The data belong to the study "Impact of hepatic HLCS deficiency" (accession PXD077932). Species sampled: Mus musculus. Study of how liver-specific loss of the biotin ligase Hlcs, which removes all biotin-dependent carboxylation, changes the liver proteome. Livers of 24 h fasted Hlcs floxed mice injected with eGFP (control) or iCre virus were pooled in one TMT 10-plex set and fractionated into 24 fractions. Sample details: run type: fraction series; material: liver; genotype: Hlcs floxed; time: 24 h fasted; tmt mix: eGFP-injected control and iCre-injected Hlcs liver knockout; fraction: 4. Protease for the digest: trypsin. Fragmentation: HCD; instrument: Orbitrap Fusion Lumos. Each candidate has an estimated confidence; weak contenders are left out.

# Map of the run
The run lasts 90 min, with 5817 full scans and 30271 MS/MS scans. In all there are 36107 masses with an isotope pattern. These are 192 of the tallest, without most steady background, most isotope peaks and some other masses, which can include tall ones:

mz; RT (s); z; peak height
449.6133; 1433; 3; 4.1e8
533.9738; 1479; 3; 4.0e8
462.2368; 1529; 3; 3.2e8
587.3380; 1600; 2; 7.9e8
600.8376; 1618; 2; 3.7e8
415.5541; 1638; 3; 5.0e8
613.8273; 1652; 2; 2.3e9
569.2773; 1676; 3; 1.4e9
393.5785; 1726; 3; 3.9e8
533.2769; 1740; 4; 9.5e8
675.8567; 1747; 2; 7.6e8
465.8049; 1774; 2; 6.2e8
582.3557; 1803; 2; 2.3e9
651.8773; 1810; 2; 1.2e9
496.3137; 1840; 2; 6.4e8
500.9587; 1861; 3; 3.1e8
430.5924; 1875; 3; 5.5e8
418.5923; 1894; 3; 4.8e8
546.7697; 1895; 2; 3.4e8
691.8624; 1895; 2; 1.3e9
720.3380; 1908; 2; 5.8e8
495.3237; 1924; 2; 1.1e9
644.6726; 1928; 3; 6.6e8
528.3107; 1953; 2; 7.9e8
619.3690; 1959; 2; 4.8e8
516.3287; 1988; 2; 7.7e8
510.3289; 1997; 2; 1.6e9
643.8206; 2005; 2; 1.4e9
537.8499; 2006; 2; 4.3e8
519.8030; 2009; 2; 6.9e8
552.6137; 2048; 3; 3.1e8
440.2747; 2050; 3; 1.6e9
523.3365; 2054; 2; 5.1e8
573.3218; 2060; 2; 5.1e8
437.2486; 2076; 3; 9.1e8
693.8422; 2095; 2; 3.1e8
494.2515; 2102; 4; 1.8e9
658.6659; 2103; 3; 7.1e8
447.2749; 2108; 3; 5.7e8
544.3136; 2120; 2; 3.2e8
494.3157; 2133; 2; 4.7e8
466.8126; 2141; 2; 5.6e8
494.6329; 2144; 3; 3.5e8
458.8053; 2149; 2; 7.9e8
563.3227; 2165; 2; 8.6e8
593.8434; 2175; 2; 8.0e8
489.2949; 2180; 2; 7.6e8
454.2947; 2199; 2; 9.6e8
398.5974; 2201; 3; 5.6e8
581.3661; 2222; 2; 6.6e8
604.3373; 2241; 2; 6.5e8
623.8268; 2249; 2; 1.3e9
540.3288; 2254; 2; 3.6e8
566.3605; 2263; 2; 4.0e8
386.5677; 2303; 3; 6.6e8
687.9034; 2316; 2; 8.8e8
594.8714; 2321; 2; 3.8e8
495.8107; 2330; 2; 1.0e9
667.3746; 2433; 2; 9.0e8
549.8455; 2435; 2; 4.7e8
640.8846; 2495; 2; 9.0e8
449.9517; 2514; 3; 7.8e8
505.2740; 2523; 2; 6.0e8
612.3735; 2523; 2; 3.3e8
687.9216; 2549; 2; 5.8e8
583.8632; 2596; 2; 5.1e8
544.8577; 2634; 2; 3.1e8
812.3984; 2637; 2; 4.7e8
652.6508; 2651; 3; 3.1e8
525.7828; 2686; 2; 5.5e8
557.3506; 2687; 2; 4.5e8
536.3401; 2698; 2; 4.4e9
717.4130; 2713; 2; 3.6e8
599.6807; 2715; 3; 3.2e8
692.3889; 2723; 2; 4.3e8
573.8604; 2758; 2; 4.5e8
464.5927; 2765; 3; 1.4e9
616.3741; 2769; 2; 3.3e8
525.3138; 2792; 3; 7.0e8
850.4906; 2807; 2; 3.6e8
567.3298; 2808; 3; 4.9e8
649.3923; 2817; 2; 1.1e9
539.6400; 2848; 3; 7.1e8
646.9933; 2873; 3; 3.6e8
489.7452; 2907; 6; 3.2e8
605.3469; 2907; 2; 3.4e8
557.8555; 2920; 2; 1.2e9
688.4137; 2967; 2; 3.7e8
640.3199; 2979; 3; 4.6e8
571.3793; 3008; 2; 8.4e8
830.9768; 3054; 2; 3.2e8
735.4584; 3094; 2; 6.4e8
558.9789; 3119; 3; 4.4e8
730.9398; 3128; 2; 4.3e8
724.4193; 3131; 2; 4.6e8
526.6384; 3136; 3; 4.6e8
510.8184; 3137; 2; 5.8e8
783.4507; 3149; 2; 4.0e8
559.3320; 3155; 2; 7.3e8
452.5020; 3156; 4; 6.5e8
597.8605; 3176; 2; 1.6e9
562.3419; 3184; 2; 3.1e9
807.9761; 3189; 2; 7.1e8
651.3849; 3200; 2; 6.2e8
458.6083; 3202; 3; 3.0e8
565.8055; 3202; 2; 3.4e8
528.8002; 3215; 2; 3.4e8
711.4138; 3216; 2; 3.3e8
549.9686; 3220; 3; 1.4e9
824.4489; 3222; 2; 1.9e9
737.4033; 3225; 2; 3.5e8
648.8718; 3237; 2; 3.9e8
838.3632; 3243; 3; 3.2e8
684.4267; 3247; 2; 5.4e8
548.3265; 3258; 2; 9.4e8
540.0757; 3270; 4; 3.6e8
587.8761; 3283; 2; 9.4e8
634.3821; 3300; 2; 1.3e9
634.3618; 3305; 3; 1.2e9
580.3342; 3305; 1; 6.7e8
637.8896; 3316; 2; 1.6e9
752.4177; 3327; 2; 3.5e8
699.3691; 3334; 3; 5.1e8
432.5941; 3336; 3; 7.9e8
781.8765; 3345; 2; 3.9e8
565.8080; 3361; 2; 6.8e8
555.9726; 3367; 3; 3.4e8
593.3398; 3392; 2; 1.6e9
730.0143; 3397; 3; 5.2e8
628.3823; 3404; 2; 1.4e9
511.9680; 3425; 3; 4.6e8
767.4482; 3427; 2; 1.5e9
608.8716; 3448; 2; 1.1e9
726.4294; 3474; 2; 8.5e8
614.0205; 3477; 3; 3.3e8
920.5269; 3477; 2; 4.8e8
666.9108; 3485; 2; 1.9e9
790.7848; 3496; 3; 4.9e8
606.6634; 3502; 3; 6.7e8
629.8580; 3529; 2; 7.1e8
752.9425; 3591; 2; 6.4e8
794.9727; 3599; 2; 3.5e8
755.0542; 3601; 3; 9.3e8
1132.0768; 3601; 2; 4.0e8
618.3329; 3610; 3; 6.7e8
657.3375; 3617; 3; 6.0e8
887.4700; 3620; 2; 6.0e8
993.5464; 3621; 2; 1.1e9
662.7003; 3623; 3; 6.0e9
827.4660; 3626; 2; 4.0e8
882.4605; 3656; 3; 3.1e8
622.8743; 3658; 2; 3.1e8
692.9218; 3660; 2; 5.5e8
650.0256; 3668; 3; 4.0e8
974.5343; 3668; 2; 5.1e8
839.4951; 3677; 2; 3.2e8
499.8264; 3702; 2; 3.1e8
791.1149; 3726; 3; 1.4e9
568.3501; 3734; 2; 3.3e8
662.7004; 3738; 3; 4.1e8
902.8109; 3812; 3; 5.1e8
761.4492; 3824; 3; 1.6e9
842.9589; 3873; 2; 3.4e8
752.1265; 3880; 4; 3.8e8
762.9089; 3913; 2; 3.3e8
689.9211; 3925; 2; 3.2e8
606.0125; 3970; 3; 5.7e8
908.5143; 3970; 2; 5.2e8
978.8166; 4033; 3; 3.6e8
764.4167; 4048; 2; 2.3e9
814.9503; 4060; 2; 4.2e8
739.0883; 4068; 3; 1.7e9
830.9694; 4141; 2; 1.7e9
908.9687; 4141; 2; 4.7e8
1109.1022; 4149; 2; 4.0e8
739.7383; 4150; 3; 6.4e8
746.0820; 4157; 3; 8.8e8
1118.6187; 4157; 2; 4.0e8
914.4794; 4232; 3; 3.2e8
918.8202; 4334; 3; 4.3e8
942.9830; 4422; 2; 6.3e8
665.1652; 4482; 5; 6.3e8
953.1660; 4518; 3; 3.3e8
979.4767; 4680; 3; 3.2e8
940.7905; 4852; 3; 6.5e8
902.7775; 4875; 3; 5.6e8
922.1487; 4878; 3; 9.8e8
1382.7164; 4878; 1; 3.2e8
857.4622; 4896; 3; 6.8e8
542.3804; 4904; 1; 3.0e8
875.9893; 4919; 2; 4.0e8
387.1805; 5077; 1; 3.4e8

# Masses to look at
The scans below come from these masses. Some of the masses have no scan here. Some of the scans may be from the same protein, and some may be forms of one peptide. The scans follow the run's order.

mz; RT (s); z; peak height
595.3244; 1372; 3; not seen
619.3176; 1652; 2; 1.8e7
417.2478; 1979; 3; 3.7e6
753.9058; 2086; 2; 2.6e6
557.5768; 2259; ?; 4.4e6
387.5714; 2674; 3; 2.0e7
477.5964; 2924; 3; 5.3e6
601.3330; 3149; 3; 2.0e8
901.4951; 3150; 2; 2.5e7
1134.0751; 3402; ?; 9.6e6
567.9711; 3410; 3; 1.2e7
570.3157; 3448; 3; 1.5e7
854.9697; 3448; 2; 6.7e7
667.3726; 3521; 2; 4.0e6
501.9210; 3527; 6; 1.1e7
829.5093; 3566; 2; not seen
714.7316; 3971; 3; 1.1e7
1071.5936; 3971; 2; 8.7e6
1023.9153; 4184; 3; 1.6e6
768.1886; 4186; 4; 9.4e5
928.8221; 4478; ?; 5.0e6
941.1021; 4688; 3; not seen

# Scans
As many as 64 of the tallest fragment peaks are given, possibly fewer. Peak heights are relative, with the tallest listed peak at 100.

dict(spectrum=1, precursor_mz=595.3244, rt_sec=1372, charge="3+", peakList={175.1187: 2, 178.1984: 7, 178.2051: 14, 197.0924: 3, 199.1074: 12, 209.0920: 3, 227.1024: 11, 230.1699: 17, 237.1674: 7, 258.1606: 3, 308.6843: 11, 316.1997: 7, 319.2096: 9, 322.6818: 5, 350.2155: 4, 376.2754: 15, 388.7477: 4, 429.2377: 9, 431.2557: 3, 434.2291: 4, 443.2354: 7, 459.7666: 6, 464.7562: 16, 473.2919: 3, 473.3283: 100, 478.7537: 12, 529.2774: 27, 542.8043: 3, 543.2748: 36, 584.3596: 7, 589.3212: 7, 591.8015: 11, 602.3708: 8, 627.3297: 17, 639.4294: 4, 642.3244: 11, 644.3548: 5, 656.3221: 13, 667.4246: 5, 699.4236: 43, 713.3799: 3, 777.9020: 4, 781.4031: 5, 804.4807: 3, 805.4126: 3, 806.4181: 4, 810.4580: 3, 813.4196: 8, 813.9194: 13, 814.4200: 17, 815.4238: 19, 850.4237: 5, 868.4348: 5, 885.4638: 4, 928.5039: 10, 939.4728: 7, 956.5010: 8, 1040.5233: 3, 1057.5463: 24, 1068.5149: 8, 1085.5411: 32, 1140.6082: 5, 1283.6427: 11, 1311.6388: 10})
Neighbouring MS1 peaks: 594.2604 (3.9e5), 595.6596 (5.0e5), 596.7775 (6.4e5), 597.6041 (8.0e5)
First choice: (tmt)-EREPGSAEPEPK(tmt)
Match probability: 99%
Protein: OTU domain-containing protein 4 (Otud4, B2RRE7)
Annotated peaks:
| m/z | ion |
|---|---|
| 199.1074 | int(EP-CO) |
| 209.0920 | int(EP-H2O) |
| 227.1024 | int(EP) |
| 230.1699 | intact tag |
| 237.1674 | y2 2+ |
| 258.1606 | b2 2+ |
| 322.6818 | b3 2+ |
| 350.2155 | y4 2+ |
| 376.2754 | y1 |
| 434.2291 | b6-H2O 2+ |
| 443.2354 | b6 2+ |
| 473.3283 | y2 |
| 478.7537 | b7 2+ |
| 543.2748 | b8 2+ |
| 584.3596 | y3-H2O |
| 589.3212 | parent-H2O 3+ |
| 591.8015 | b9 2+ |
| 602.3708 | y3 |
| 627.3297 | b3-NH3 |
| 644.3548 | b3 |
| 656.3221 | b10 2+ |
| 699.4236 | y4 |
| 713.3799 | y11 2+ |
| 781.4031 | b5-NH3 |
| 810.4580 | y5-H2O |
| 868.4348 | b6-NH3 |
| 885.4638 | b6 |
| 928.5039 | a7 |
| 939.4728 | b7-NH3 |
| 956.5010 | b7 |
| 1057.5463 | a8 |
| 1068.5149 | b8-NH3 |
| 1085.5411 | b8 |
| 1140.6082 | y9 |
| 1283.6427 | a10 |
| 1311.6388 | b10 |

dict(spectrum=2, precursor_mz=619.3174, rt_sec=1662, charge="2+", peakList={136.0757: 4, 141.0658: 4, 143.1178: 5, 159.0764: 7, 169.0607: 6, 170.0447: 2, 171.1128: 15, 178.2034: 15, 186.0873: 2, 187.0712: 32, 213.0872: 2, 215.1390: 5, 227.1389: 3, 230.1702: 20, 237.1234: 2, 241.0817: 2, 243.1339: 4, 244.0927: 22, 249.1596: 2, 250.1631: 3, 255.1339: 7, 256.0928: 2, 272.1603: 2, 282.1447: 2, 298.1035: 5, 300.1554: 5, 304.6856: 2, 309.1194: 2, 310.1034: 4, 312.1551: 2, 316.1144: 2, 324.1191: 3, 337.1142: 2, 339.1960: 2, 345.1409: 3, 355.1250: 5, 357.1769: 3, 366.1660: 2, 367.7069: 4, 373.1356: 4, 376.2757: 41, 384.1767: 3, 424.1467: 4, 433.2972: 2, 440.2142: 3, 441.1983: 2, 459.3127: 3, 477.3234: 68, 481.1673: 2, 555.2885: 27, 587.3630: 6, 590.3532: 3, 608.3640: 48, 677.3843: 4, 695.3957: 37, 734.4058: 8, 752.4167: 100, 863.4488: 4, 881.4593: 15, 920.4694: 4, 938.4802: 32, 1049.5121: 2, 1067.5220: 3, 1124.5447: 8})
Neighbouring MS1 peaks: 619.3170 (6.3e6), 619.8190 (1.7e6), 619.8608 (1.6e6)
First choice: LGEGEGSMTK(tmt)
Match probability: 99%
Protein: Sorting nexin-5 (Snx5, Q9D8U8) (or a close relative)
Annotated peaks:
| m/z | ion |
|---|---|
| 143.1178 | a2 |
| 159.0764 | int(GE-CO) |
| 169.0607 | int(GE-H2O) |
| 171.1128 | b2 |
| 187.0712 | int(GE) |
| 230.1702 | intact tag |
| 244.0927 | int(GEG) |
| 272.1603 | a3 |
| 282.1447 | b3-H2O |
| 298.1035 | int(EGE-H2O) |
| 300.1554 | b3 |
| 316.1144 | int(EGE) |
| 357.1769 | b4 |
| 367.7069 | y5-H2O 2+ |
| 373.1356 | int(GEGE) |
| 376.2757 | y1 |
| 459.3127 | y2-H2O |
| 477.3234 | y2 |
| 590.3532 | y3-H2O |
| 608.3640 | y3 |
| 677.3843 | y4-H2O |
| 695.3957 | y4 |
| 734.4058 | y5-H2O |
| 752.4167 | y5 |
| 863.4488 | y6-H2O |
| 881.4593 | y6 |
| 920.4694 | y7-H2O |
| 938.4802 | y7 |
| 1049.5121 | y8-H2O |
| 1067.5220 | y8 |
| 1124.5447 | y9 |

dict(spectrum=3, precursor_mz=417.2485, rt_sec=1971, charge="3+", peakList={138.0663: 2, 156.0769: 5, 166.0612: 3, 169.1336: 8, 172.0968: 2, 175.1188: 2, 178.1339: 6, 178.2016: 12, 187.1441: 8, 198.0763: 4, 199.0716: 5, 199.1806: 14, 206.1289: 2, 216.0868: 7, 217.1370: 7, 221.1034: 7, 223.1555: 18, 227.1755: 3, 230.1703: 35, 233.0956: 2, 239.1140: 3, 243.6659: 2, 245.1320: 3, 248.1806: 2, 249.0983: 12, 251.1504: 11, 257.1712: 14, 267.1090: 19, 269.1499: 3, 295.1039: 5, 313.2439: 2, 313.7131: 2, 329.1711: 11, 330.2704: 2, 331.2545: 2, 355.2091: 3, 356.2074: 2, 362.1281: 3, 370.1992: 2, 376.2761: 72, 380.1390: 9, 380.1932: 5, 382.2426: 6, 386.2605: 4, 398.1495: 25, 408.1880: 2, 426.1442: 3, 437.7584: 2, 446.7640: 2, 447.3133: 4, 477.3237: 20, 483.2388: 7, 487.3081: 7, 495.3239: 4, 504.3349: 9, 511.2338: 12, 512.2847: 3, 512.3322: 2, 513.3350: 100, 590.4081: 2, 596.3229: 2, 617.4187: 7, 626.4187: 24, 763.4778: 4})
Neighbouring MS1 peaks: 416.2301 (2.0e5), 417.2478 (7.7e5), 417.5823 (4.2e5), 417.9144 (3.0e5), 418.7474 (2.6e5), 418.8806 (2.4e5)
First choice: ILMEHIHK(tmt)
Match probability: 99%
Protein: Large ribosomal subunit protein eL19 (Rpl19, P84099)
Annotated peaks:
| m/z | ion |
|---|---|
| 199.1806 | a2 |
| 217.1370 | int(LM-CO) |
| 223.1555 | int(HI-CO) |
| 227.1755 | b2 |
| 230.1703 | intact tag |
| 239.1140 | int(EH-CO) |
| 245.1320 | int(LM) |
| 249.0983 | int(EH-H2O) |
| 251.1504 | int(HI) |
| 257.1712 | y2 2+ |
| 267.1090 | int(EH) |
| 313.7131 | y3 2+ |
| 376.2761 | y1 |
| 380.1390 | int(MEH-H2O) |
| 380.1932 | int(EHI) |
| 382.2426 | y4 2+ |
| 398.1495 | int(MEH) |
| 437.7584 | y5-H2O 2+ |
| 446.7640 | y5 2+ |
| 495.3239 | y2-H2O |
| 511.2338 | int(LMEH) |
| 512.2847 | y6 2+ |
| 513.3350 | y2 |
| 626.4187 | y3 |
| 763.4778 | y4 |

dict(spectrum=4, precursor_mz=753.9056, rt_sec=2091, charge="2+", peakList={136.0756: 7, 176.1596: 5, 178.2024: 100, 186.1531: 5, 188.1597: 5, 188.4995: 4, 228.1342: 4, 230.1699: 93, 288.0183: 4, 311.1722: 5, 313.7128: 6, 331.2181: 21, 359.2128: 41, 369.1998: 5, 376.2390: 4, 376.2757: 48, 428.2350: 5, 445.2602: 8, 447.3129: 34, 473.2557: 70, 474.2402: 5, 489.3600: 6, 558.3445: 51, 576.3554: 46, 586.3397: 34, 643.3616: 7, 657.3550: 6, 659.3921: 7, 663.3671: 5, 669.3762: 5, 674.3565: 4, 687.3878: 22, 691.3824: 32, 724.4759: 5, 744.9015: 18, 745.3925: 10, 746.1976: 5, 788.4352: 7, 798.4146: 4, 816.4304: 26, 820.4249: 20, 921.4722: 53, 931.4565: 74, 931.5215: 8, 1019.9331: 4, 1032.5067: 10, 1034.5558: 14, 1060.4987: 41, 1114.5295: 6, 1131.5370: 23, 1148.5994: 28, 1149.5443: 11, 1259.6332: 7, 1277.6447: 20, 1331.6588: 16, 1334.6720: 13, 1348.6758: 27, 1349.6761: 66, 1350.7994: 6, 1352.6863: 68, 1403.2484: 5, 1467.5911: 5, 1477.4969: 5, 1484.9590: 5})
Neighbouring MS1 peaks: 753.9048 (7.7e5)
First choice: (tmt)-ENITEDEAK(tmt)
Match probability: 99%
Protein: BRO1 domain-containing protein BROX (Brox, Q8K2Q7)
Annotated peaks:
| m/z | ion |
|---|---|
| 228.1342 | int(NI) |
| 230.1699 | intact tag |
| 331.2181 | a1 |
| 359.2128 | b1 |
| 376.2757 | y1 |
| 445.2602 | a2 |
| 447.3129 | y2 |
| 473.2557 | b2 |
| 558.3445 | a3 |
| 576.3554 | y3 |
| 586.3397 | b3 |
| 659.3921 | a4 |
| 669.3762 | b4-H2O |
| 674.3565 | y4-NH3 |
| 687.3878 | b4 |
| 691.3824 | y4 |
| 744.9015 | parent-H2O 2+ |
| 745.3925 | parent-NH3 2+ |
| 788.4352 | a5 |
| 798.4146 | b5-H2O |
| 816.4304 | b5 |
| 820.4249 | y5 |
| 921.4722 | y6 |
| 931.4565 | b6 |
| 1032.5067 | a7 |
| 1034.5558 | y7 |
| 1060.4987 | b7 |
| 1131.5370 | b8 |
| 1148.5994 | y8 |

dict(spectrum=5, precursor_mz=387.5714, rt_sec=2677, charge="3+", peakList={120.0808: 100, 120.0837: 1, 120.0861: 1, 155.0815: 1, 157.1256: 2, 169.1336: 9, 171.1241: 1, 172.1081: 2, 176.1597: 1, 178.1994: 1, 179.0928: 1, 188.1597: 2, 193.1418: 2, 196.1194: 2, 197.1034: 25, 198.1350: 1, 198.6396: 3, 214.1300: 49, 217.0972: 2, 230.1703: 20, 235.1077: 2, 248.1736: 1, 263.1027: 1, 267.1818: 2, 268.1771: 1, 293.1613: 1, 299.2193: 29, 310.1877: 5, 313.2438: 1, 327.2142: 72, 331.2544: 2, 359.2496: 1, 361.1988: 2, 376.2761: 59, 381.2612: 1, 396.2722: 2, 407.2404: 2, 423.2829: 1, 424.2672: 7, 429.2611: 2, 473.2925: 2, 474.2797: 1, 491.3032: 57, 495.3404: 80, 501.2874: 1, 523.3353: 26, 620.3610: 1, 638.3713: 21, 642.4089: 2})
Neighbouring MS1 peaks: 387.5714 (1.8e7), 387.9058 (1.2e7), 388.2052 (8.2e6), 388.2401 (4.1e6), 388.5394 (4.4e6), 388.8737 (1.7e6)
First choice: GRIPVFDK(tmt)
Match probability: 50%
Alternatives: GRLPVFDK(tmt), probability 50%
These differ only by I and L, which have the same mass.
Protein: Cytochrome P450 2C40 (Cyp2c40, P56657) (or a close relative)
Annotated peaks (top candidate):
| m/z | ion |
|---|---|
| 120.0808 | imm. F |
| 196.1194 | b2-H2O |
| 197.1034 | b2-NH3 |
| 214.1300 | b2 |
| 230.1703 | intact tag |
| 235.1077 | int(FD-CO) |
| 263.1027 | int(FD) |
| 299.2193 | a3 |
| 310.1877 | b3-NH3 |
| 327.2142 | b3 |
| 359.2496 | y1-NH3 |
| 376.2761 | y1 |
| 396.2722 | a4 |
| 407.2404 | b4-NH3 |
| 424.2672 | b4 |
| 473.2925 | y2-H2O |
| 474.2797 | y2-NH3 |
| 491.3032 | y2 |
| 495.3404 | a5 |
| 523.3353 | b5 |
| 620.3610 | y3-H2O |
| 638.3713 | y3 |

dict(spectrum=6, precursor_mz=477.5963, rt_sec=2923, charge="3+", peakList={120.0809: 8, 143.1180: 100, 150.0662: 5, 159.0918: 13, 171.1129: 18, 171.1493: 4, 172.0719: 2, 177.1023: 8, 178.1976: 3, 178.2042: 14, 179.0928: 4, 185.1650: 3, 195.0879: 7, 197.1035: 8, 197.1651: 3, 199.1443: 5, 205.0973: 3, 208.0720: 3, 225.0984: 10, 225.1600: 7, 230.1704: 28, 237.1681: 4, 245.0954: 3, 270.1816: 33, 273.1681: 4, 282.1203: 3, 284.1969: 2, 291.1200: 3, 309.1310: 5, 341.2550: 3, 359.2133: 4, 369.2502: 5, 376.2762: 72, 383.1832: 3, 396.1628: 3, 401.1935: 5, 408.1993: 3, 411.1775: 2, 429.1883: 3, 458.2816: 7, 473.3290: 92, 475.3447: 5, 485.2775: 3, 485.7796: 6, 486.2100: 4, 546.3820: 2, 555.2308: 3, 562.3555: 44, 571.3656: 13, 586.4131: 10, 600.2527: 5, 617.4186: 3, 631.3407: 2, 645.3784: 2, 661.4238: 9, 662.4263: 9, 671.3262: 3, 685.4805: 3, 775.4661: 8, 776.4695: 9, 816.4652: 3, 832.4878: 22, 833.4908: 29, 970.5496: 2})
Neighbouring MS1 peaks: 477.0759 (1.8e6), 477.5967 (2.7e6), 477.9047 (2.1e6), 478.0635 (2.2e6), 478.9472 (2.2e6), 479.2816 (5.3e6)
First choice: GIGFSHGNVWK(tmt)
Match probability: 99%
Protein: Cytochrome P450 2C40 (Cyp2c40, P56657)
Annotated peaks:
| m/z | ion |
|---|---|
| 120.0809 | imm. F |
| 143.1180 | a2 |
| 159.0918 | imm. W |
| 171.1129 | b2 |
| 172.0719 | int(GN) |
| 177.1023 | int(GF-CO) |
| 195.0879 | int(HG) |
| 197.1035 | int(SH-CO) |
| 205.0973 | int(GF) |
| 225.0984 | int(SH) |
| 230.1704 | intact tag |
| 273.1681 | y2-NH3 2+ |
| 282.1203 | int(SHG) |
| 309.1310 | int(HGN) |
| 376.2762 | y1 |
| 396.1628 | int(SHGN) |
| 408.1993 | int(HGNV) |
| 429.1883 | int(GFSH) |
| 485.2775 | y6 2+ |
| 562.3555 | y2 |
| 661.4238 | y3 |
| 775.4661 | y4 |
| 832.4878 | y5 |

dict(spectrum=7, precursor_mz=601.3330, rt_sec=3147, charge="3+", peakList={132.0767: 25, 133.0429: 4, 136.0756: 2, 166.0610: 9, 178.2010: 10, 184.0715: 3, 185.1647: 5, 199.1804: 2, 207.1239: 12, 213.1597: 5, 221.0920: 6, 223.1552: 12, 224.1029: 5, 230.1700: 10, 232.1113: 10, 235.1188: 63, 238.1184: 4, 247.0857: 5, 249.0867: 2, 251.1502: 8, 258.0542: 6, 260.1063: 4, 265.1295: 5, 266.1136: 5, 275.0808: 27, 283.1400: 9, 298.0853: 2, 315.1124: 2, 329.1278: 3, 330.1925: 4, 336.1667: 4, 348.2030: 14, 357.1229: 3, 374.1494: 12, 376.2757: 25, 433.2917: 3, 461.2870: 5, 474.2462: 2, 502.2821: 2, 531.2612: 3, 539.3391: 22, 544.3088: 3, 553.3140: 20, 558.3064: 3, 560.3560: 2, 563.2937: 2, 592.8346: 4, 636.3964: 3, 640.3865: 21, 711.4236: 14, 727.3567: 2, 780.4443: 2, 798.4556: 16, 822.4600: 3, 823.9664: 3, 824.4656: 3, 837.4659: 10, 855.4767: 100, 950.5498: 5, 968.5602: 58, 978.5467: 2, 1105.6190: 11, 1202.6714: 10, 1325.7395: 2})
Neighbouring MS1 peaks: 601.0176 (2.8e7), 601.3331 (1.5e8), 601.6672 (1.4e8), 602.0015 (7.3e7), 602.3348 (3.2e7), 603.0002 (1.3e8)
First choice: NC(cam)VILPHIGSATYK(tmt)
Match probability: 99%
Protein: Glyoxylate reductase/hydroxypyruvate reductase (Grhpr, Q91Z53)
Annotated peaks:
| m/z | ion |
|---|---|
| 133.0429 | imm. C(cam) |
| 136.0756 | imm. Y |
| 185.1647 | int(VI-CO) |
| 207.1239 | int(PH-CO) |
| 213.1597 | int(VI) |
| 223.1552 | int(HI-CO) |
| 230.1700 | intact tag |
| 232.1113 | int(C(cam)V-CO) |
| 235.1188 | int(PH) |
| 247.0857 | a2 |
| 251.1502 | int(HI) |
| 258.0542 | b2-NH3 |
| 260.1063 | int(C(cam)V) |
| 275.0808 | b2 |
| 348.2030 | int(LPH) |
| 357.1229 | b3-NH3 |
| 374.1494 | b3 |
| 376.2757 | y1 |
| 461.2870 | int(ILPH) |
| 539.3391 | y2 |
| 544.3088 | y8-H2O 2+ |
| 553.3140 | y8 2+ |
| 563.2937 | int(PHIGSA) |
| 592.8346 | y9-H2O 2+ |
| 640.3865 | y3 |
| 711.4236 | y4 |
| 780.4443 | y5-H2O |
| 798.4556 | y5 |
| 837.4659 | y6-H2O |
| 855.4767 | y6 |
| 950.5498 | y7-H2O |
| 968.5602 | y7 |
| 1105.6190 | y8 |
| 1202.6714 | y9 |

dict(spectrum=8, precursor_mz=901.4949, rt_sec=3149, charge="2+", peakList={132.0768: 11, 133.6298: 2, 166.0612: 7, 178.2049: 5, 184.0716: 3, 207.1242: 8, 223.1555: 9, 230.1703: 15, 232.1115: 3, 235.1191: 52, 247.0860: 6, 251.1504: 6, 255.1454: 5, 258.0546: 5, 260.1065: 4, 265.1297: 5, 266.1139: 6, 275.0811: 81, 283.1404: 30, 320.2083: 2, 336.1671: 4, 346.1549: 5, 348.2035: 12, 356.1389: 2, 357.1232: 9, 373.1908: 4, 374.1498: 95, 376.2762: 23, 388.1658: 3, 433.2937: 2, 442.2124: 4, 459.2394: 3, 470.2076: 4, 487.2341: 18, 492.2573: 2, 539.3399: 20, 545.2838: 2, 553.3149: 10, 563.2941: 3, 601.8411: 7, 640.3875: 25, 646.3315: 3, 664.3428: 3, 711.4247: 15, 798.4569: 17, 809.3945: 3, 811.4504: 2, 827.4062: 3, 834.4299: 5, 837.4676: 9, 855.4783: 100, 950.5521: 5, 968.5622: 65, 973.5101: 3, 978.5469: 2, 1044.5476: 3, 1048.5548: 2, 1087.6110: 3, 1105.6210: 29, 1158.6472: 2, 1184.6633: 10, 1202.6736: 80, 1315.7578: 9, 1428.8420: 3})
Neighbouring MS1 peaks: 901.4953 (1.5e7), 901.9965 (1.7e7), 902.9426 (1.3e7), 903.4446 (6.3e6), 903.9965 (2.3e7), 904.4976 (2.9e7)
Same neutral mass as scan 7, in a different charge state and at about the same time. Recurring here: scan 7's y3, y4, y5, y6, y7, y8, y8 2+ and y9.
First choice: NC(cam)VILPHIGSATYK(tmt)
Match probability: 99%
Protein: Glyoxylate reductase/hydroxypyruvate reductase (Grhpr, Q91Z53)
Annotated peaks:
| m/z | ion |
|---|---|
| 207.1242 | int(PH-CO) |
| 223.1555 | int(HI-CO) |
| 230.1703 | intact tag |
| 232.1115 | int(C(cam)V-CO) |
| 235.1191 | int(PH) |
| 247.0860 | a2 |
| 251.1504 | int(HI) |
| 258.0546 | b2-NH3 |
| 260.1065 | int(C(cam)V) |
| 275.0811 | b2 |
| 346.1549 | a3 |
| 348.2035 | int(LPH) |
| 356.1389 | b3-H2O |
| 357.1232 | b3-NH3 |
| 373.1908 | int(C(cam)VI) |
| 374.1498 | b3 |
| 376.2762 | y1 |
| 459.2394 | a4 |
| 470.2076 | b4-NH3 |
| 487.2341 | b4 |
| 492.2573 | int(PHIGS) |
| 539.3399 | y2 |
| 553.3149 | y8 2+ |
| 563.2941 | int(PHIGSA) |
| 601.8411 | y9 2+ |
| 640.3875 | y3 |
| 711.4247 | y4 |
| 798.4569 | y5 |
| 834.4299 | b7 |
| 837.4676 | y6-H2O |
| 855.4783 | y6 |
| 950.5521 | y7-H2O |
| 968.5622 | y7 |
| 1087.6110 | y8-H2O |
| 1105.6210 | y8 |
| 1184.6633 | y9-H2O |
| 1202.6736 | y9 |
| 1315.7578 | y10 |
| 1428.8420 | y11 |

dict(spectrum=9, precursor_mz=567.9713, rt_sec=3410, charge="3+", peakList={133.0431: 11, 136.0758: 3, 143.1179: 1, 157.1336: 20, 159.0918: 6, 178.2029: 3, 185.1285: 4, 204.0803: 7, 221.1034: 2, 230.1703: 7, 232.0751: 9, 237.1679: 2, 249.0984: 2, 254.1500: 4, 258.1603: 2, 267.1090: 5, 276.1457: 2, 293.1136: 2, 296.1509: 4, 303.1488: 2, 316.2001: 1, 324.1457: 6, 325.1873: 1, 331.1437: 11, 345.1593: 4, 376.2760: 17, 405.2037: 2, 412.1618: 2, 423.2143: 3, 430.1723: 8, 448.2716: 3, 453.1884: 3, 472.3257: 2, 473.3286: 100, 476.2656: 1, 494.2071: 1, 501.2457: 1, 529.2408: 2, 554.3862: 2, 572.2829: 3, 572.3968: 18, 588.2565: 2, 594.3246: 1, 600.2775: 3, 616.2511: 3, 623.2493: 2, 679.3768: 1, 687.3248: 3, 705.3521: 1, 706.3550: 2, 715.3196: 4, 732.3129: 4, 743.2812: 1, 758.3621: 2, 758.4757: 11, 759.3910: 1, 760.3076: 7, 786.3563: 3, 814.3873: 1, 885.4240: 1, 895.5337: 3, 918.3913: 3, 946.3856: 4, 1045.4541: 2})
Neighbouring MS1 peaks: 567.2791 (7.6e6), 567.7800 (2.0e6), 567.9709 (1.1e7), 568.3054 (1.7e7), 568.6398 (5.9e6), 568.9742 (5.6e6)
First choice: ALC(cam)AVYEHWVPK(tmt)
Match probability: 99%
Protein: UDP-glucose 6-dehydrogenase (Ugdh, O70475)
Annotated peaks:
| m/z | ion |
|---|---|
| 133.0431 | imm. C(cam) |
| 136.0758 | imm. Y |
| 157.1336 | a2 |
| 159.0918 | imm. W |
| 185.1285 | b2 |
| 204.0803 | int(C(cam)A-CO) |
| 230.1703 | intact tag |
| 232.0751 | int(C(cam)A) |
| 237.1679 | y2 2+ |
| 249.0984 | int(EH-H2O) |
| 267.1090 | int(EH) |
| 293.1136 | int(YE) |
| 296.1509 | int(HW-CO) |
| 324.1457 | int(HW) |
| 331.1437 | int(C(cam)AV) |
| 345.1593 | b3 |
| 376.2760 | y1 |
| 412.1618 | int(YEH-H2O) |
| 423.2143 | int(HWV) |
| 430.1723 | int(YEH) |
| 448.2716 | y5 2+ |
| 453.1884 | int(EHW) |
| 473.3286 | y2 |
| 494.2071 | int(C(cam)AVY) |
| 529.2408 | int(VYEH) |
| 554.3862 | y3-H2O |
| 572.3968 | y3 |
| 594.3246 | y7 2+ |
| 616.2511 | int(YEHW) |
| 679.3768 | y9 2+ |
| 758.4757 | y4 |
| 759.3910 | y10 2+ |
| 895.5337 | y5 |

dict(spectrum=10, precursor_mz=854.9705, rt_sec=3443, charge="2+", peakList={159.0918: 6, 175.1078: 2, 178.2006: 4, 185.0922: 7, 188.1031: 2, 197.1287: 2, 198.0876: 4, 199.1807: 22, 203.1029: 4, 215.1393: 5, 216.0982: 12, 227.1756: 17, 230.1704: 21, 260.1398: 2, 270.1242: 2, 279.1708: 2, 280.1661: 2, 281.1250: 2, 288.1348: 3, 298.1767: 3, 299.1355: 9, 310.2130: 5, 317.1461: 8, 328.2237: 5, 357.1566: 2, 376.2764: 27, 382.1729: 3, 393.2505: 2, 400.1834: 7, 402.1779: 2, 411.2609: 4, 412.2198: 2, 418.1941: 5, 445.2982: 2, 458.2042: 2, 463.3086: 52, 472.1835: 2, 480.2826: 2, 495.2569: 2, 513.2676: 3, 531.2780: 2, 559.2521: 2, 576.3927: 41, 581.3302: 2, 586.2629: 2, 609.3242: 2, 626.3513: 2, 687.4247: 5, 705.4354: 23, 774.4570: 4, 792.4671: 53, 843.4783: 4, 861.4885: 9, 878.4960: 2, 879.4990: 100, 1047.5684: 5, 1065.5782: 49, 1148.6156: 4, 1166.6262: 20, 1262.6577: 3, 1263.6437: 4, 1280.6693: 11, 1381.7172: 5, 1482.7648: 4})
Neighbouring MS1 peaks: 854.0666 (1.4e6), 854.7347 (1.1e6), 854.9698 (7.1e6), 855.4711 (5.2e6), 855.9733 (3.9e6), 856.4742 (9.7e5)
First choice: ILTTNTWSSELSK(tmt)
Match probability: 99%
Protein: UDP-glucose 6-dehydrogenase (Ugdh, O70475)
Annotated peaks:
| m/z | ion |
|---|---|
| 159.0918 | imm. W |
| 175.1078 | int(TT-CO) |
| 185.0922 | int(TT-H2O) |
| 188.1031 | int(TN-CO) |
| 197.1287 | int(LT-H2O) |
| 198.0876 | int(TN-H2O) |
| 199.1807 | a2 |
| 203.1029 | int(TT) |
| 215.1393 | int(LT) |
| 216.0982 | int(TN) |
| 227.1756 | b2 |
| 230.1704 | intact tag |
| 260.1398 | int(TW-CO) |
| 270.1242 | int(TW-H2O) |
| 288.1348 | int(TW) |
| 299.1355 | int(TTN-H2O) |
| 310.2130 | b3-H2O |
| 317.1461 | int(TTN) |
| 328.2237 | b3 |
| 376.2764 | y1 |
| 402.1779 | int(NTW) |
| 411.2609 | b4-H2O |
| 418.1941 | int(TTNT) |
| 445.2982 | y2-H2O |
| 463.3086 | y2 |
| 576.3927 | y3 |
| 626.3513 | b6-H2O |
| 687.4247 | y4-H2O |
| 705.4354 | y4 |
| 774.4570 | y5-H2O |
| 792.4671 | y5 |
| 861.4885 | y6-H2O |
| 879.4990 | y6 |
| 1047.5684 | y7-H2O |
| 1065.5782 | y7 |
| 1148.6156 | y8-H2O |
| 1166.6262 | y8 |
| 1262.6577 | y9-H2O |
| 1263.6437 | y9-NH3 |
| 1280.6693 | y9 |
| 1381.7172 | y10 |
| 1482.7648 | y11 |

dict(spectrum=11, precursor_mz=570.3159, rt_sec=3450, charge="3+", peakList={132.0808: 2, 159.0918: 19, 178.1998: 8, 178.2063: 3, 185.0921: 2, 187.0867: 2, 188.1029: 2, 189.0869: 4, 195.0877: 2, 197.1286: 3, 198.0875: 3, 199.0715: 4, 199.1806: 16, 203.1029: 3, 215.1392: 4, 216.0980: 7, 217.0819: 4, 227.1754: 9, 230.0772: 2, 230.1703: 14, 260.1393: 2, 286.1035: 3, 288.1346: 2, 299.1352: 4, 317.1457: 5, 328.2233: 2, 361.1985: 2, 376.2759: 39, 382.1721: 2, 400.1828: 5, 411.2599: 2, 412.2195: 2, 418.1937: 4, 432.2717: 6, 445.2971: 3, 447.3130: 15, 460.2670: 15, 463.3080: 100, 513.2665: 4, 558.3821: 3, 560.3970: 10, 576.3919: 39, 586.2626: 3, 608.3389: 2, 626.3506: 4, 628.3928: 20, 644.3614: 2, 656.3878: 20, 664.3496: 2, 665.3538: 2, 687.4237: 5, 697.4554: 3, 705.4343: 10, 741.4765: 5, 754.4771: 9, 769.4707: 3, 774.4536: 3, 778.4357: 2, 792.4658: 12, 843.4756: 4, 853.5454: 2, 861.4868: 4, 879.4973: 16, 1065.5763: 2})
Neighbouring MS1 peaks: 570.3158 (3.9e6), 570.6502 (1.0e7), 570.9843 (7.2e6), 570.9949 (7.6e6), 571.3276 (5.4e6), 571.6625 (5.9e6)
Same neutral mass as scan 10, at another charge and at about the same time. The peaks in common include that scan's b3, y1, y2, y3, y4, y5, y6 and y7.
First choice: ILTTNTWSSELSK(tmt)
Match probability: 99%
Protein: UDP-glucose 6-dehydrogenase (Ugdh, O70475)
Annotated peaks:
| m/z | ion |
|---|---|
| 159.0918 | imm. W |
| 185.0921 | int(TT-H2O) |
| 188.1029 | int(TN-CO) |
| 189.0869 | int(SE-CO) |
| 197.1286 | int(LT-H2O) |
| 198.0875 | int(TN-H2O) |
| 199.0715 | int(SE-H2O) |
| 199.1806 | a2 |
| 203.1029 | int(TT) |
| 215.1392 | int(LT) |
| 216.0980 | int(TN) |
| 217.0819 | int(SE) |
| 227.1754 | b2 |
| 230.1703 | intact tag |
| 260.1393 | int(TW-CO) |
| 288.1346 | int(TW) |
| 299.1352 | int(TTN-H2O) |
| 317.1457 | int(TTN) |
| 328.2233 | b3 |
| 376.2759 | y1 |
| 411.2599 | b4-H2O |
| 418.1937 | int(TTNT) |
| 445.2971 | y2-H2O |
| 463.3080 | y2 |
| 558.3821 | y3-H2O |
| 576.3919 | y3 |
| 626.3506 | b6-H2O |
| 644.3614 | b6 |
| 687.4237 | y4-H2O |
| 705.4343 | y4 |
| 774.4536 | y5-H2O |
| 792.4658 | y5 |
| 861.4868 | y6-H2O |
| 879.4973 | y6 |
| 1065.5763 | y7 |

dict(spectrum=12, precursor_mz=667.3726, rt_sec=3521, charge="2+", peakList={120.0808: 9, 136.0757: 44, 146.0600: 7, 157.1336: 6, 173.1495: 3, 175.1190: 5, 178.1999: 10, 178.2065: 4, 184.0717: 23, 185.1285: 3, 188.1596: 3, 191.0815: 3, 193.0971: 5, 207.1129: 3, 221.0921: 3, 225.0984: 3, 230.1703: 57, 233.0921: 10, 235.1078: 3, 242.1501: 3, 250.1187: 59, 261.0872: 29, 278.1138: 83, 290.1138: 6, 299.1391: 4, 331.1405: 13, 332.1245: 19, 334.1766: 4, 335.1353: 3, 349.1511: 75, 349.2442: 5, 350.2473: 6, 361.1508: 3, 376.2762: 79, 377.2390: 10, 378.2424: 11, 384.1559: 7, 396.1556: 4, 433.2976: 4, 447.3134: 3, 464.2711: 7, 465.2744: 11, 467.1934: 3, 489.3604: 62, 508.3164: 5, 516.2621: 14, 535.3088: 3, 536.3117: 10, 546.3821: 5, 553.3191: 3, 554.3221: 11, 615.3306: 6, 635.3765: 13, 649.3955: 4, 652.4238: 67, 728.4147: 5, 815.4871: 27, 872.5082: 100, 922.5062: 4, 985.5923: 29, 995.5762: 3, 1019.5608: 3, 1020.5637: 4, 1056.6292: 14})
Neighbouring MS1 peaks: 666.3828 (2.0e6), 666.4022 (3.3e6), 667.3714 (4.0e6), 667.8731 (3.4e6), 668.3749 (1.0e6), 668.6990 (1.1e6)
First choice: NYAIGYYLK(tmt)
Match probability: 99%
Protein: Glutaminase liver isoform, mitochondrial (Gls2, Q571F8)
Annotated peaks:
| m/z | ion |
|---|---|
| 136.0757 | imm. Y |
| 157.1336 | int(AI-CO) |
| 185.1285 | int(AI) |
| 193.0971 | int(GY-CO) |
| 207.1129 | int(YA-CO) |
| 221.0921 | int(GY) |
| 230.1703 | intact tag |
| 235.1078 | int(YA) |
| 242.1501 | int(AIG) |
| 250.1187 | a2 |
| 261.0872 | b2-NH3 |
| 278.1138 | b2 |
| 331.1405 | b3-H2O |
| 332.1245 | b3-NH3 |
| 334.1766 | int(IGY) |
| 349.1511 | b3 |
| 376.2762 | y1 |
| 384.1559 | int(GYY) |
| 489.3604 | y2 |
| 652.4238 | y3 |
| 815.4871 | y4 |
| 872.5082 | y5 |
| 985.5923 | y6 |
| 1056.6292 | y7 |

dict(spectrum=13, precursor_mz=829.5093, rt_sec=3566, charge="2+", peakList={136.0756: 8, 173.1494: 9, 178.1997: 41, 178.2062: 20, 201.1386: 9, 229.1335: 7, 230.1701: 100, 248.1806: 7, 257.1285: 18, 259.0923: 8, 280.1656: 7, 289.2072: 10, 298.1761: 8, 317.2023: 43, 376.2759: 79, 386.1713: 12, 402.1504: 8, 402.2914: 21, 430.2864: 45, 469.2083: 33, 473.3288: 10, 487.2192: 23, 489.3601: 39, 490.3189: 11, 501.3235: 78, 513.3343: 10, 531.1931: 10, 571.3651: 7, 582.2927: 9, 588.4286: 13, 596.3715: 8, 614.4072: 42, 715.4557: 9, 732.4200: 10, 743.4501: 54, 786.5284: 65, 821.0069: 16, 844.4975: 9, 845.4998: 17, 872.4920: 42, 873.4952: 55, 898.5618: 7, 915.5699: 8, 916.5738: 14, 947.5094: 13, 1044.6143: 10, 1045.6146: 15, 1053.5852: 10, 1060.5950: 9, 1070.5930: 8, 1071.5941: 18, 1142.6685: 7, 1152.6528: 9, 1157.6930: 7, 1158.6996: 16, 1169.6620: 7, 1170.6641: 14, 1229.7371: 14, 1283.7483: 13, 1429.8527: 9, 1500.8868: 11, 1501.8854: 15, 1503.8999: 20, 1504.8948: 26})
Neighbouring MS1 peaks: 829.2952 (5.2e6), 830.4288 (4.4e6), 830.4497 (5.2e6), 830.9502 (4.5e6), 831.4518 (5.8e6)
First choice: (tmt)-SLALEEPTVIK(tmt)
Match probability: 99%
Protein: Sorting nexin-5 (Snx5, Q9D8U8)
Annotated peaks:
| m/z | ion |
|---|---|
| 230.1701 | intact tag |
| 259.0923 | int(EE) |
| 280.1656 | int(PTV-H2O) |
| 289.2072 | a1 |
| 298.1761 | int(PTV) |
| 317.2023 | b1 |
| 376.2759 | y1 |
| 402.2914 | a2 |
| 430.2864 | b2 |
| 473.3288 | a3 |
| 489.3601 | y2 |
| 501.3235 | b3 |
| 588.4286 | y3 |
| 614.4072 | b4 |
| 715.4557 | a5 |
| 743.4501 | b5 |
| 786.5284 | y5 |
| 844.4975 | a6 |
| 872.4920 | b6 |
| 915.5699 | y6 |
| 1044.6143 | y7 |
| 1070.5930 | b8 |
| 1157.6930 | y8 |
| 1169.6620 | b9 |

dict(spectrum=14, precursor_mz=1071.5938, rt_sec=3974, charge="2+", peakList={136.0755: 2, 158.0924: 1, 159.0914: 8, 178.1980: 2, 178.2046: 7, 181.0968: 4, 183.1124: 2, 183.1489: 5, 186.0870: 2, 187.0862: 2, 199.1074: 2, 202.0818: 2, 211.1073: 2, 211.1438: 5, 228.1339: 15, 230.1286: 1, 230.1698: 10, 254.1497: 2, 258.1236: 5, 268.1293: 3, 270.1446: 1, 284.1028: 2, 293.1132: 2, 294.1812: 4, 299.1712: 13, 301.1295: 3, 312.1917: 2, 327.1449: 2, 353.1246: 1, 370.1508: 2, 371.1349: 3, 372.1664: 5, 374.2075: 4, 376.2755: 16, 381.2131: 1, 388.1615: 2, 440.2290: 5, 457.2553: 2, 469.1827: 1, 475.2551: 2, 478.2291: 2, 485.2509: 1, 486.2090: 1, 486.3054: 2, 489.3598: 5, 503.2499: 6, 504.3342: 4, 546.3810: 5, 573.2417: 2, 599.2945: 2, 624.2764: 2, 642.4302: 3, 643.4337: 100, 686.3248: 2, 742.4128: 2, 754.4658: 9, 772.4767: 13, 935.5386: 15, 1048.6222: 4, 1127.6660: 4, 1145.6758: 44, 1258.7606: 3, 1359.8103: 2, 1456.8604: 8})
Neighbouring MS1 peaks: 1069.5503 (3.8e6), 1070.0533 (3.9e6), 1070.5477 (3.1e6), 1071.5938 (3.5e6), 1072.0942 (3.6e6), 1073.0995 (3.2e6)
First choice: INAWNSPTLPIYEPGLK(tmt)
Match probability: 99%
Protein: UDP-glucose 6-dehydrogenase (Ugdh, O70475)
Annotated peaks:
| m/z | ion |
|---|---|
| 136.0755 | imm. Y |
| 158.0924 | int(NA-CO) |
| 159.0914 | imm. W |
| 181.0968 | int(PT-H2O) |
| 183.1489 | int(LP-CO) |
| 186.0870 | int(NA) |
| 199.1074 | int(PT) |
| 202.0818 | int(NS) |
| 211.1073 | b2-NH3 |
| 211.1438 | int(LP) |
| 228.1339 | b2 |
| 230.1286 | int(AW-CO) |
| 230.1698 | intact tag |
| 258.1236 | int(AW) |
| 293.1132 | int(YE) |
| 294.1812 | int(PTL-H2O) |
| 299.1712 | b3 |
| 301.1295 | int(WN) |
| 312.1917 | int(PTL) |
| 370.1508 | int(WNS-H2O) |
| 372.1664 | int(NAW) |
| 374.2075 | int(PIY) |
| 376.2755 | y1 |
| 388.1615 | int(WNS) |
| 457.2553 | a4 |
| 485.2509 | b4 |
| 486.2090 | int(NAWN) |
| 489.3598 | y2 |
| 503.2499 | int(PIYE) |
| 546.3810 | y3 |
| 599.2945 | b5 |
| 643.4337 | y4 |
| 686.3248 | b6 |
| 754.4658 | y5-H2O |
| 772.4767 | y5 |
| 935.5386 | y6 |
| 1048.6222 | y7 |
| 1127.6660 | y8-H2O |
| 1145.6758 | y8 |
| 1258.7606 | y9 |
| 1359.8103 | y10 |
| 1456.8604 | y11 |

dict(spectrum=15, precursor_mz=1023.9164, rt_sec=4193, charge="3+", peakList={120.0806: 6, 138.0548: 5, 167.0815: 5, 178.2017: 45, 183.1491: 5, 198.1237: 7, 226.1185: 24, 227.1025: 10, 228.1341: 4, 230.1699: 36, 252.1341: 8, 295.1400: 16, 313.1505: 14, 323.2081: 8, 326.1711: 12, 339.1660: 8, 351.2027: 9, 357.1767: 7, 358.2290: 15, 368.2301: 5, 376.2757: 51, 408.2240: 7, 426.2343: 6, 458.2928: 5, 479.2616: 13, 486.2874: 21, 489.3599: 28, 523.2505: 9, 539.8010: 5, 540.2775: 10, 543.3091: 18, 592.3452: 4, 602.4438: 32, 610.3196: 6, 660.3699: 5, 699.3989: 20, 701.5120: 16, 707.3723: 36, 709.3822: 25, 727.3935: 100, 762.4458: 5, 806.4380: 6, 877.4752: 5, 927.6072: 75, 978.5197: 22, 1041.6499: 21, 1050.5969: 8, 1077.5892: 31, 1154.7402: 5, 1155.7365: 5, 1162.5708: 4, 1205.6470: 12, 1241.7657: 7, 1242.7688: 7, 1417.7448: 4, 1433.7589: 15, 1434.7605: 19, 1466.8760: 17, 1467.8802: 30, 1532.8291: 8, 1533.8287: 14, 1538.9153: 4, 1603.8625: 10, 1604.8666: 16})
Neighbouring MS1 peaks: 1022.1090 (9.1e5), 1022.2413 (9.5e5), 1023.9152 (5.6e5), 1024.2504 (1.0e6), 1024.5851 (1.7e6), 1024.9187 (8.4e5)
First choice: (tmt)-QQGPSPPGVQLDVAPQSLNPEVLLK(tmt)
Match probability: 99%
Protein: Bcl-2-like protein 13 (Bcl2l13, P59017)
Annotated peaks:
| m/z | ion |
|---|---|
| 198.1237 | int(PQ-CO) |
| 226.1185 | int(PQ) |
| 227.1025 | int(PE) |
| 228.1341 | int(VQ) |
| 230.1699 | intact tag |
| 252.1341 | int(PPG) |
| 295.1400 | int(PQS-H2O) |
| 313.1505 | int(PQS) |
| 326.1711 | int(PEV) |
| 339.1660 | int(GPSP) |
| 351.2027 | int(PPGV) |
| 357.1767 | int(QLD) |
| 358.2290 | b1 |
| 376.2757 | y1 |
| 426.2343 | int(PQSL) |
| 458.2928 | a2 |
| 479.2616 | int(PPGVQ) |
| 486.2874 | b2 |
| 489.3599 | y2 |
| 540.2775 | int(PQSLN) |
| 543.3091 | b3 |
| 592.3452 | int(PPGVQL) |
| 602.4438 | y3 |
| 610.3196 | int(PGVQLD) |
| 699.3989 | a5 |
| 701.5120 | y4 |
| 709.3822 | b5-H2O |
| 727.3935 | b5 |
| 806.4380 | b6-H2O |
| 927.6072 | y6 |
| 978.5197 | b8 |
| 1041.6499 | y7 |
| 1077.5892 | b9 |
| 1154.7402 | y8 |
| 1155.7365 | y8 isotope |
| 1205.6470 | b10 |
| 1241.7657 | y9 |
| 1242.7688 | y9 isotope |
| 1433.7589 | b12 |
| 1434.7605 | b12 isotope |
| 1466.8760 | y11 |
| 1467.8802 | y11 isotope |
| 1532.8291 | b13 |
| 1533.8287 | b13 isotope |
| 1603.8625 | b14 |
| 1604.8666 | b14 isotope |

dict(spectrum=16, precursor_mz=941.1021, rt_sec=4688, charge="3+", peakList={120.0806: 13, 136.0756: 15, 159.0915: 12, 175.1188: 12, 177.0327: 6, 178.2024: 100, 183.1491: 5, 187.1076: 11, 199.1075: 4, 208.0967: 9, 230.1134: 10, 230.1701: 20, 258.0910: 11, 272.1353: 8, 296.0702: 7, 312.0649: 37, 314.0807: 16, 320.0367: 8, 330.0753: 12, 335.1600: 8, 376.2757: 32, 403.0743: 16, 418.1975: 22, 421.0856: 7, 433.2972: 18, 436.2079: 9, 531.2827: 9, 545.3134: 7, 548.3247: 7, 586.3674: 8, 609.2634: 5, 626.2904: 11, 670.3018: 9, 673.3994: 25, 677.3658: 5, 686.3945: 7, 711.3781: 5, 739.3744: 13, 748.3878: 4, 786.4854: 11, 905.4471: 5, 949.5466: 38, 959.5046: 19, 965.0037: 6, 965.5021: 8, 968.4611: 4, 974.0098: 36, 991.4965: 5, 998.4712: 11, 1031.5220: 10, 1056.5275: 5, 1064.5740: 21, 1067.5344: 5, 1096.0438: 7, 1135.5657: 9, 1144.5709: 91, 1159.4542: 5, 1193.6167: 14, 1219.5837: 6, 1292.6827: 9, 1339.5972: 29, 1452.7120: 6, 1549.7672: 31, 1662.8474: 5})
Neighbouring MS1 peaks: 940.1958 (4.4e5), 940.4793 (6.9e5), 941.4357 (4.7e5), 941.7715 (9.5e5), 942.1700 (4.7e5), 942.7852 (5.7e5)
First choice: unknown

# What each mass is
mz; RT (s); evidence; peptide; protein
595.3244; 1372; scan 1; (tmt)-EREPGSAEPEPK(tmt); Otud4
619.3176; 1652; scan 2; LGEGEGSMTK(tmt); Snx5 (or a close relative)
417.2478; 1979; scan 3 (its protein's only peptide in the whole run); ILMEHIHK(tmt); Rpl19 (rests on one peptide)
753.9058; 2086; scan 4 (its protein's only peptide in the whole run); (tmt)-ENITEDEAK(tmt); Brox (rests on one peptide)
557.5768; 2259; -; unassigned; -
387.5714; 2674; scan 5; GRIPVFDK(tmt) (I or L uncertain); Cyp2c40 (or a close relative)
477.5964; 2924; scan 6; GIGFSHGNVWK(tmt); Cyp2c40
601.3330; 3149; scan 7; NC(cam)VILPHIGSATYK(tmt); Grhpr
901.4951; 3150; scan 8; NC(cam)VILPHIGSATYK(tmt); Grhpr
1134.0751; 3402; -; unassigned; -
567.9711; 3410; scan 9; ALC(cam)AVYEHWVPK(tmt); Ugdh
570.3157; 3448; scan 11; ILTTNTWSSELSK(tmt); Ugdh
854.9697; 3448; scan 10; ILTTNTWSSELSK(tmt); Ugdh
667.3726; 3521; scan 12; NYAIGYYLK(tmt); Gls2
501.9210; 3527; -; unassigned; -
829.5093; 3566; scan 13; (tmt)-SLALEEPTVIK(tmt); Snx5
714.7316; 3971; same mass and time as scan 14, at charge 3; INAWNSPTLPIYEPGLK(tmt); Ugdh
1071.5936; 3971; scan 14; INAWNSPTLPIYEPGLK(tmt); Ugdh
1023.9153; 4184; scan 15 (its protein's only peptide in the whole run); (tmt)-QQGPSPPGVQLDVAPQSLNPEVLLK(tmt); Bcl2l13 (rests on one peptide)
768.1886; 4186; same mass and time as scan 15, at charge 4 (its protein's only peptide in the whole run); (tmt)-QQGPSPPGVQLDVAPQSLNPEVLLK(tmt); Bcl2l13 (rests on one peptide)
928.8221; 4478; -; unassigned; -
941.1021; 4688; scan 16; unassigned; -

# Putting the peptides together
- Scans 2 and 13: 2 peptides of Sorting nexin-5 (Snx5, Q9D8U8). These scans cover residues 109-118 and 253-263 of its 404 residues. 1 of the peptides could also come from a close relative.
- Scans 5 and 6: 2 peptides of Cytochrome P450 2C40 (Cyp2c40, P56657). These scans cover residues 98-105 and 111-121 of its 491 residues. 1 of the peptides could also come from a close relative.
- Scans 9, 10, 11 and 14: 3 peptides of UDP-glucose 6-dehydrogenase (Ugdh, O70475). These scans cover residues 42-58, 194-205 and 208-220 of its 493 residues.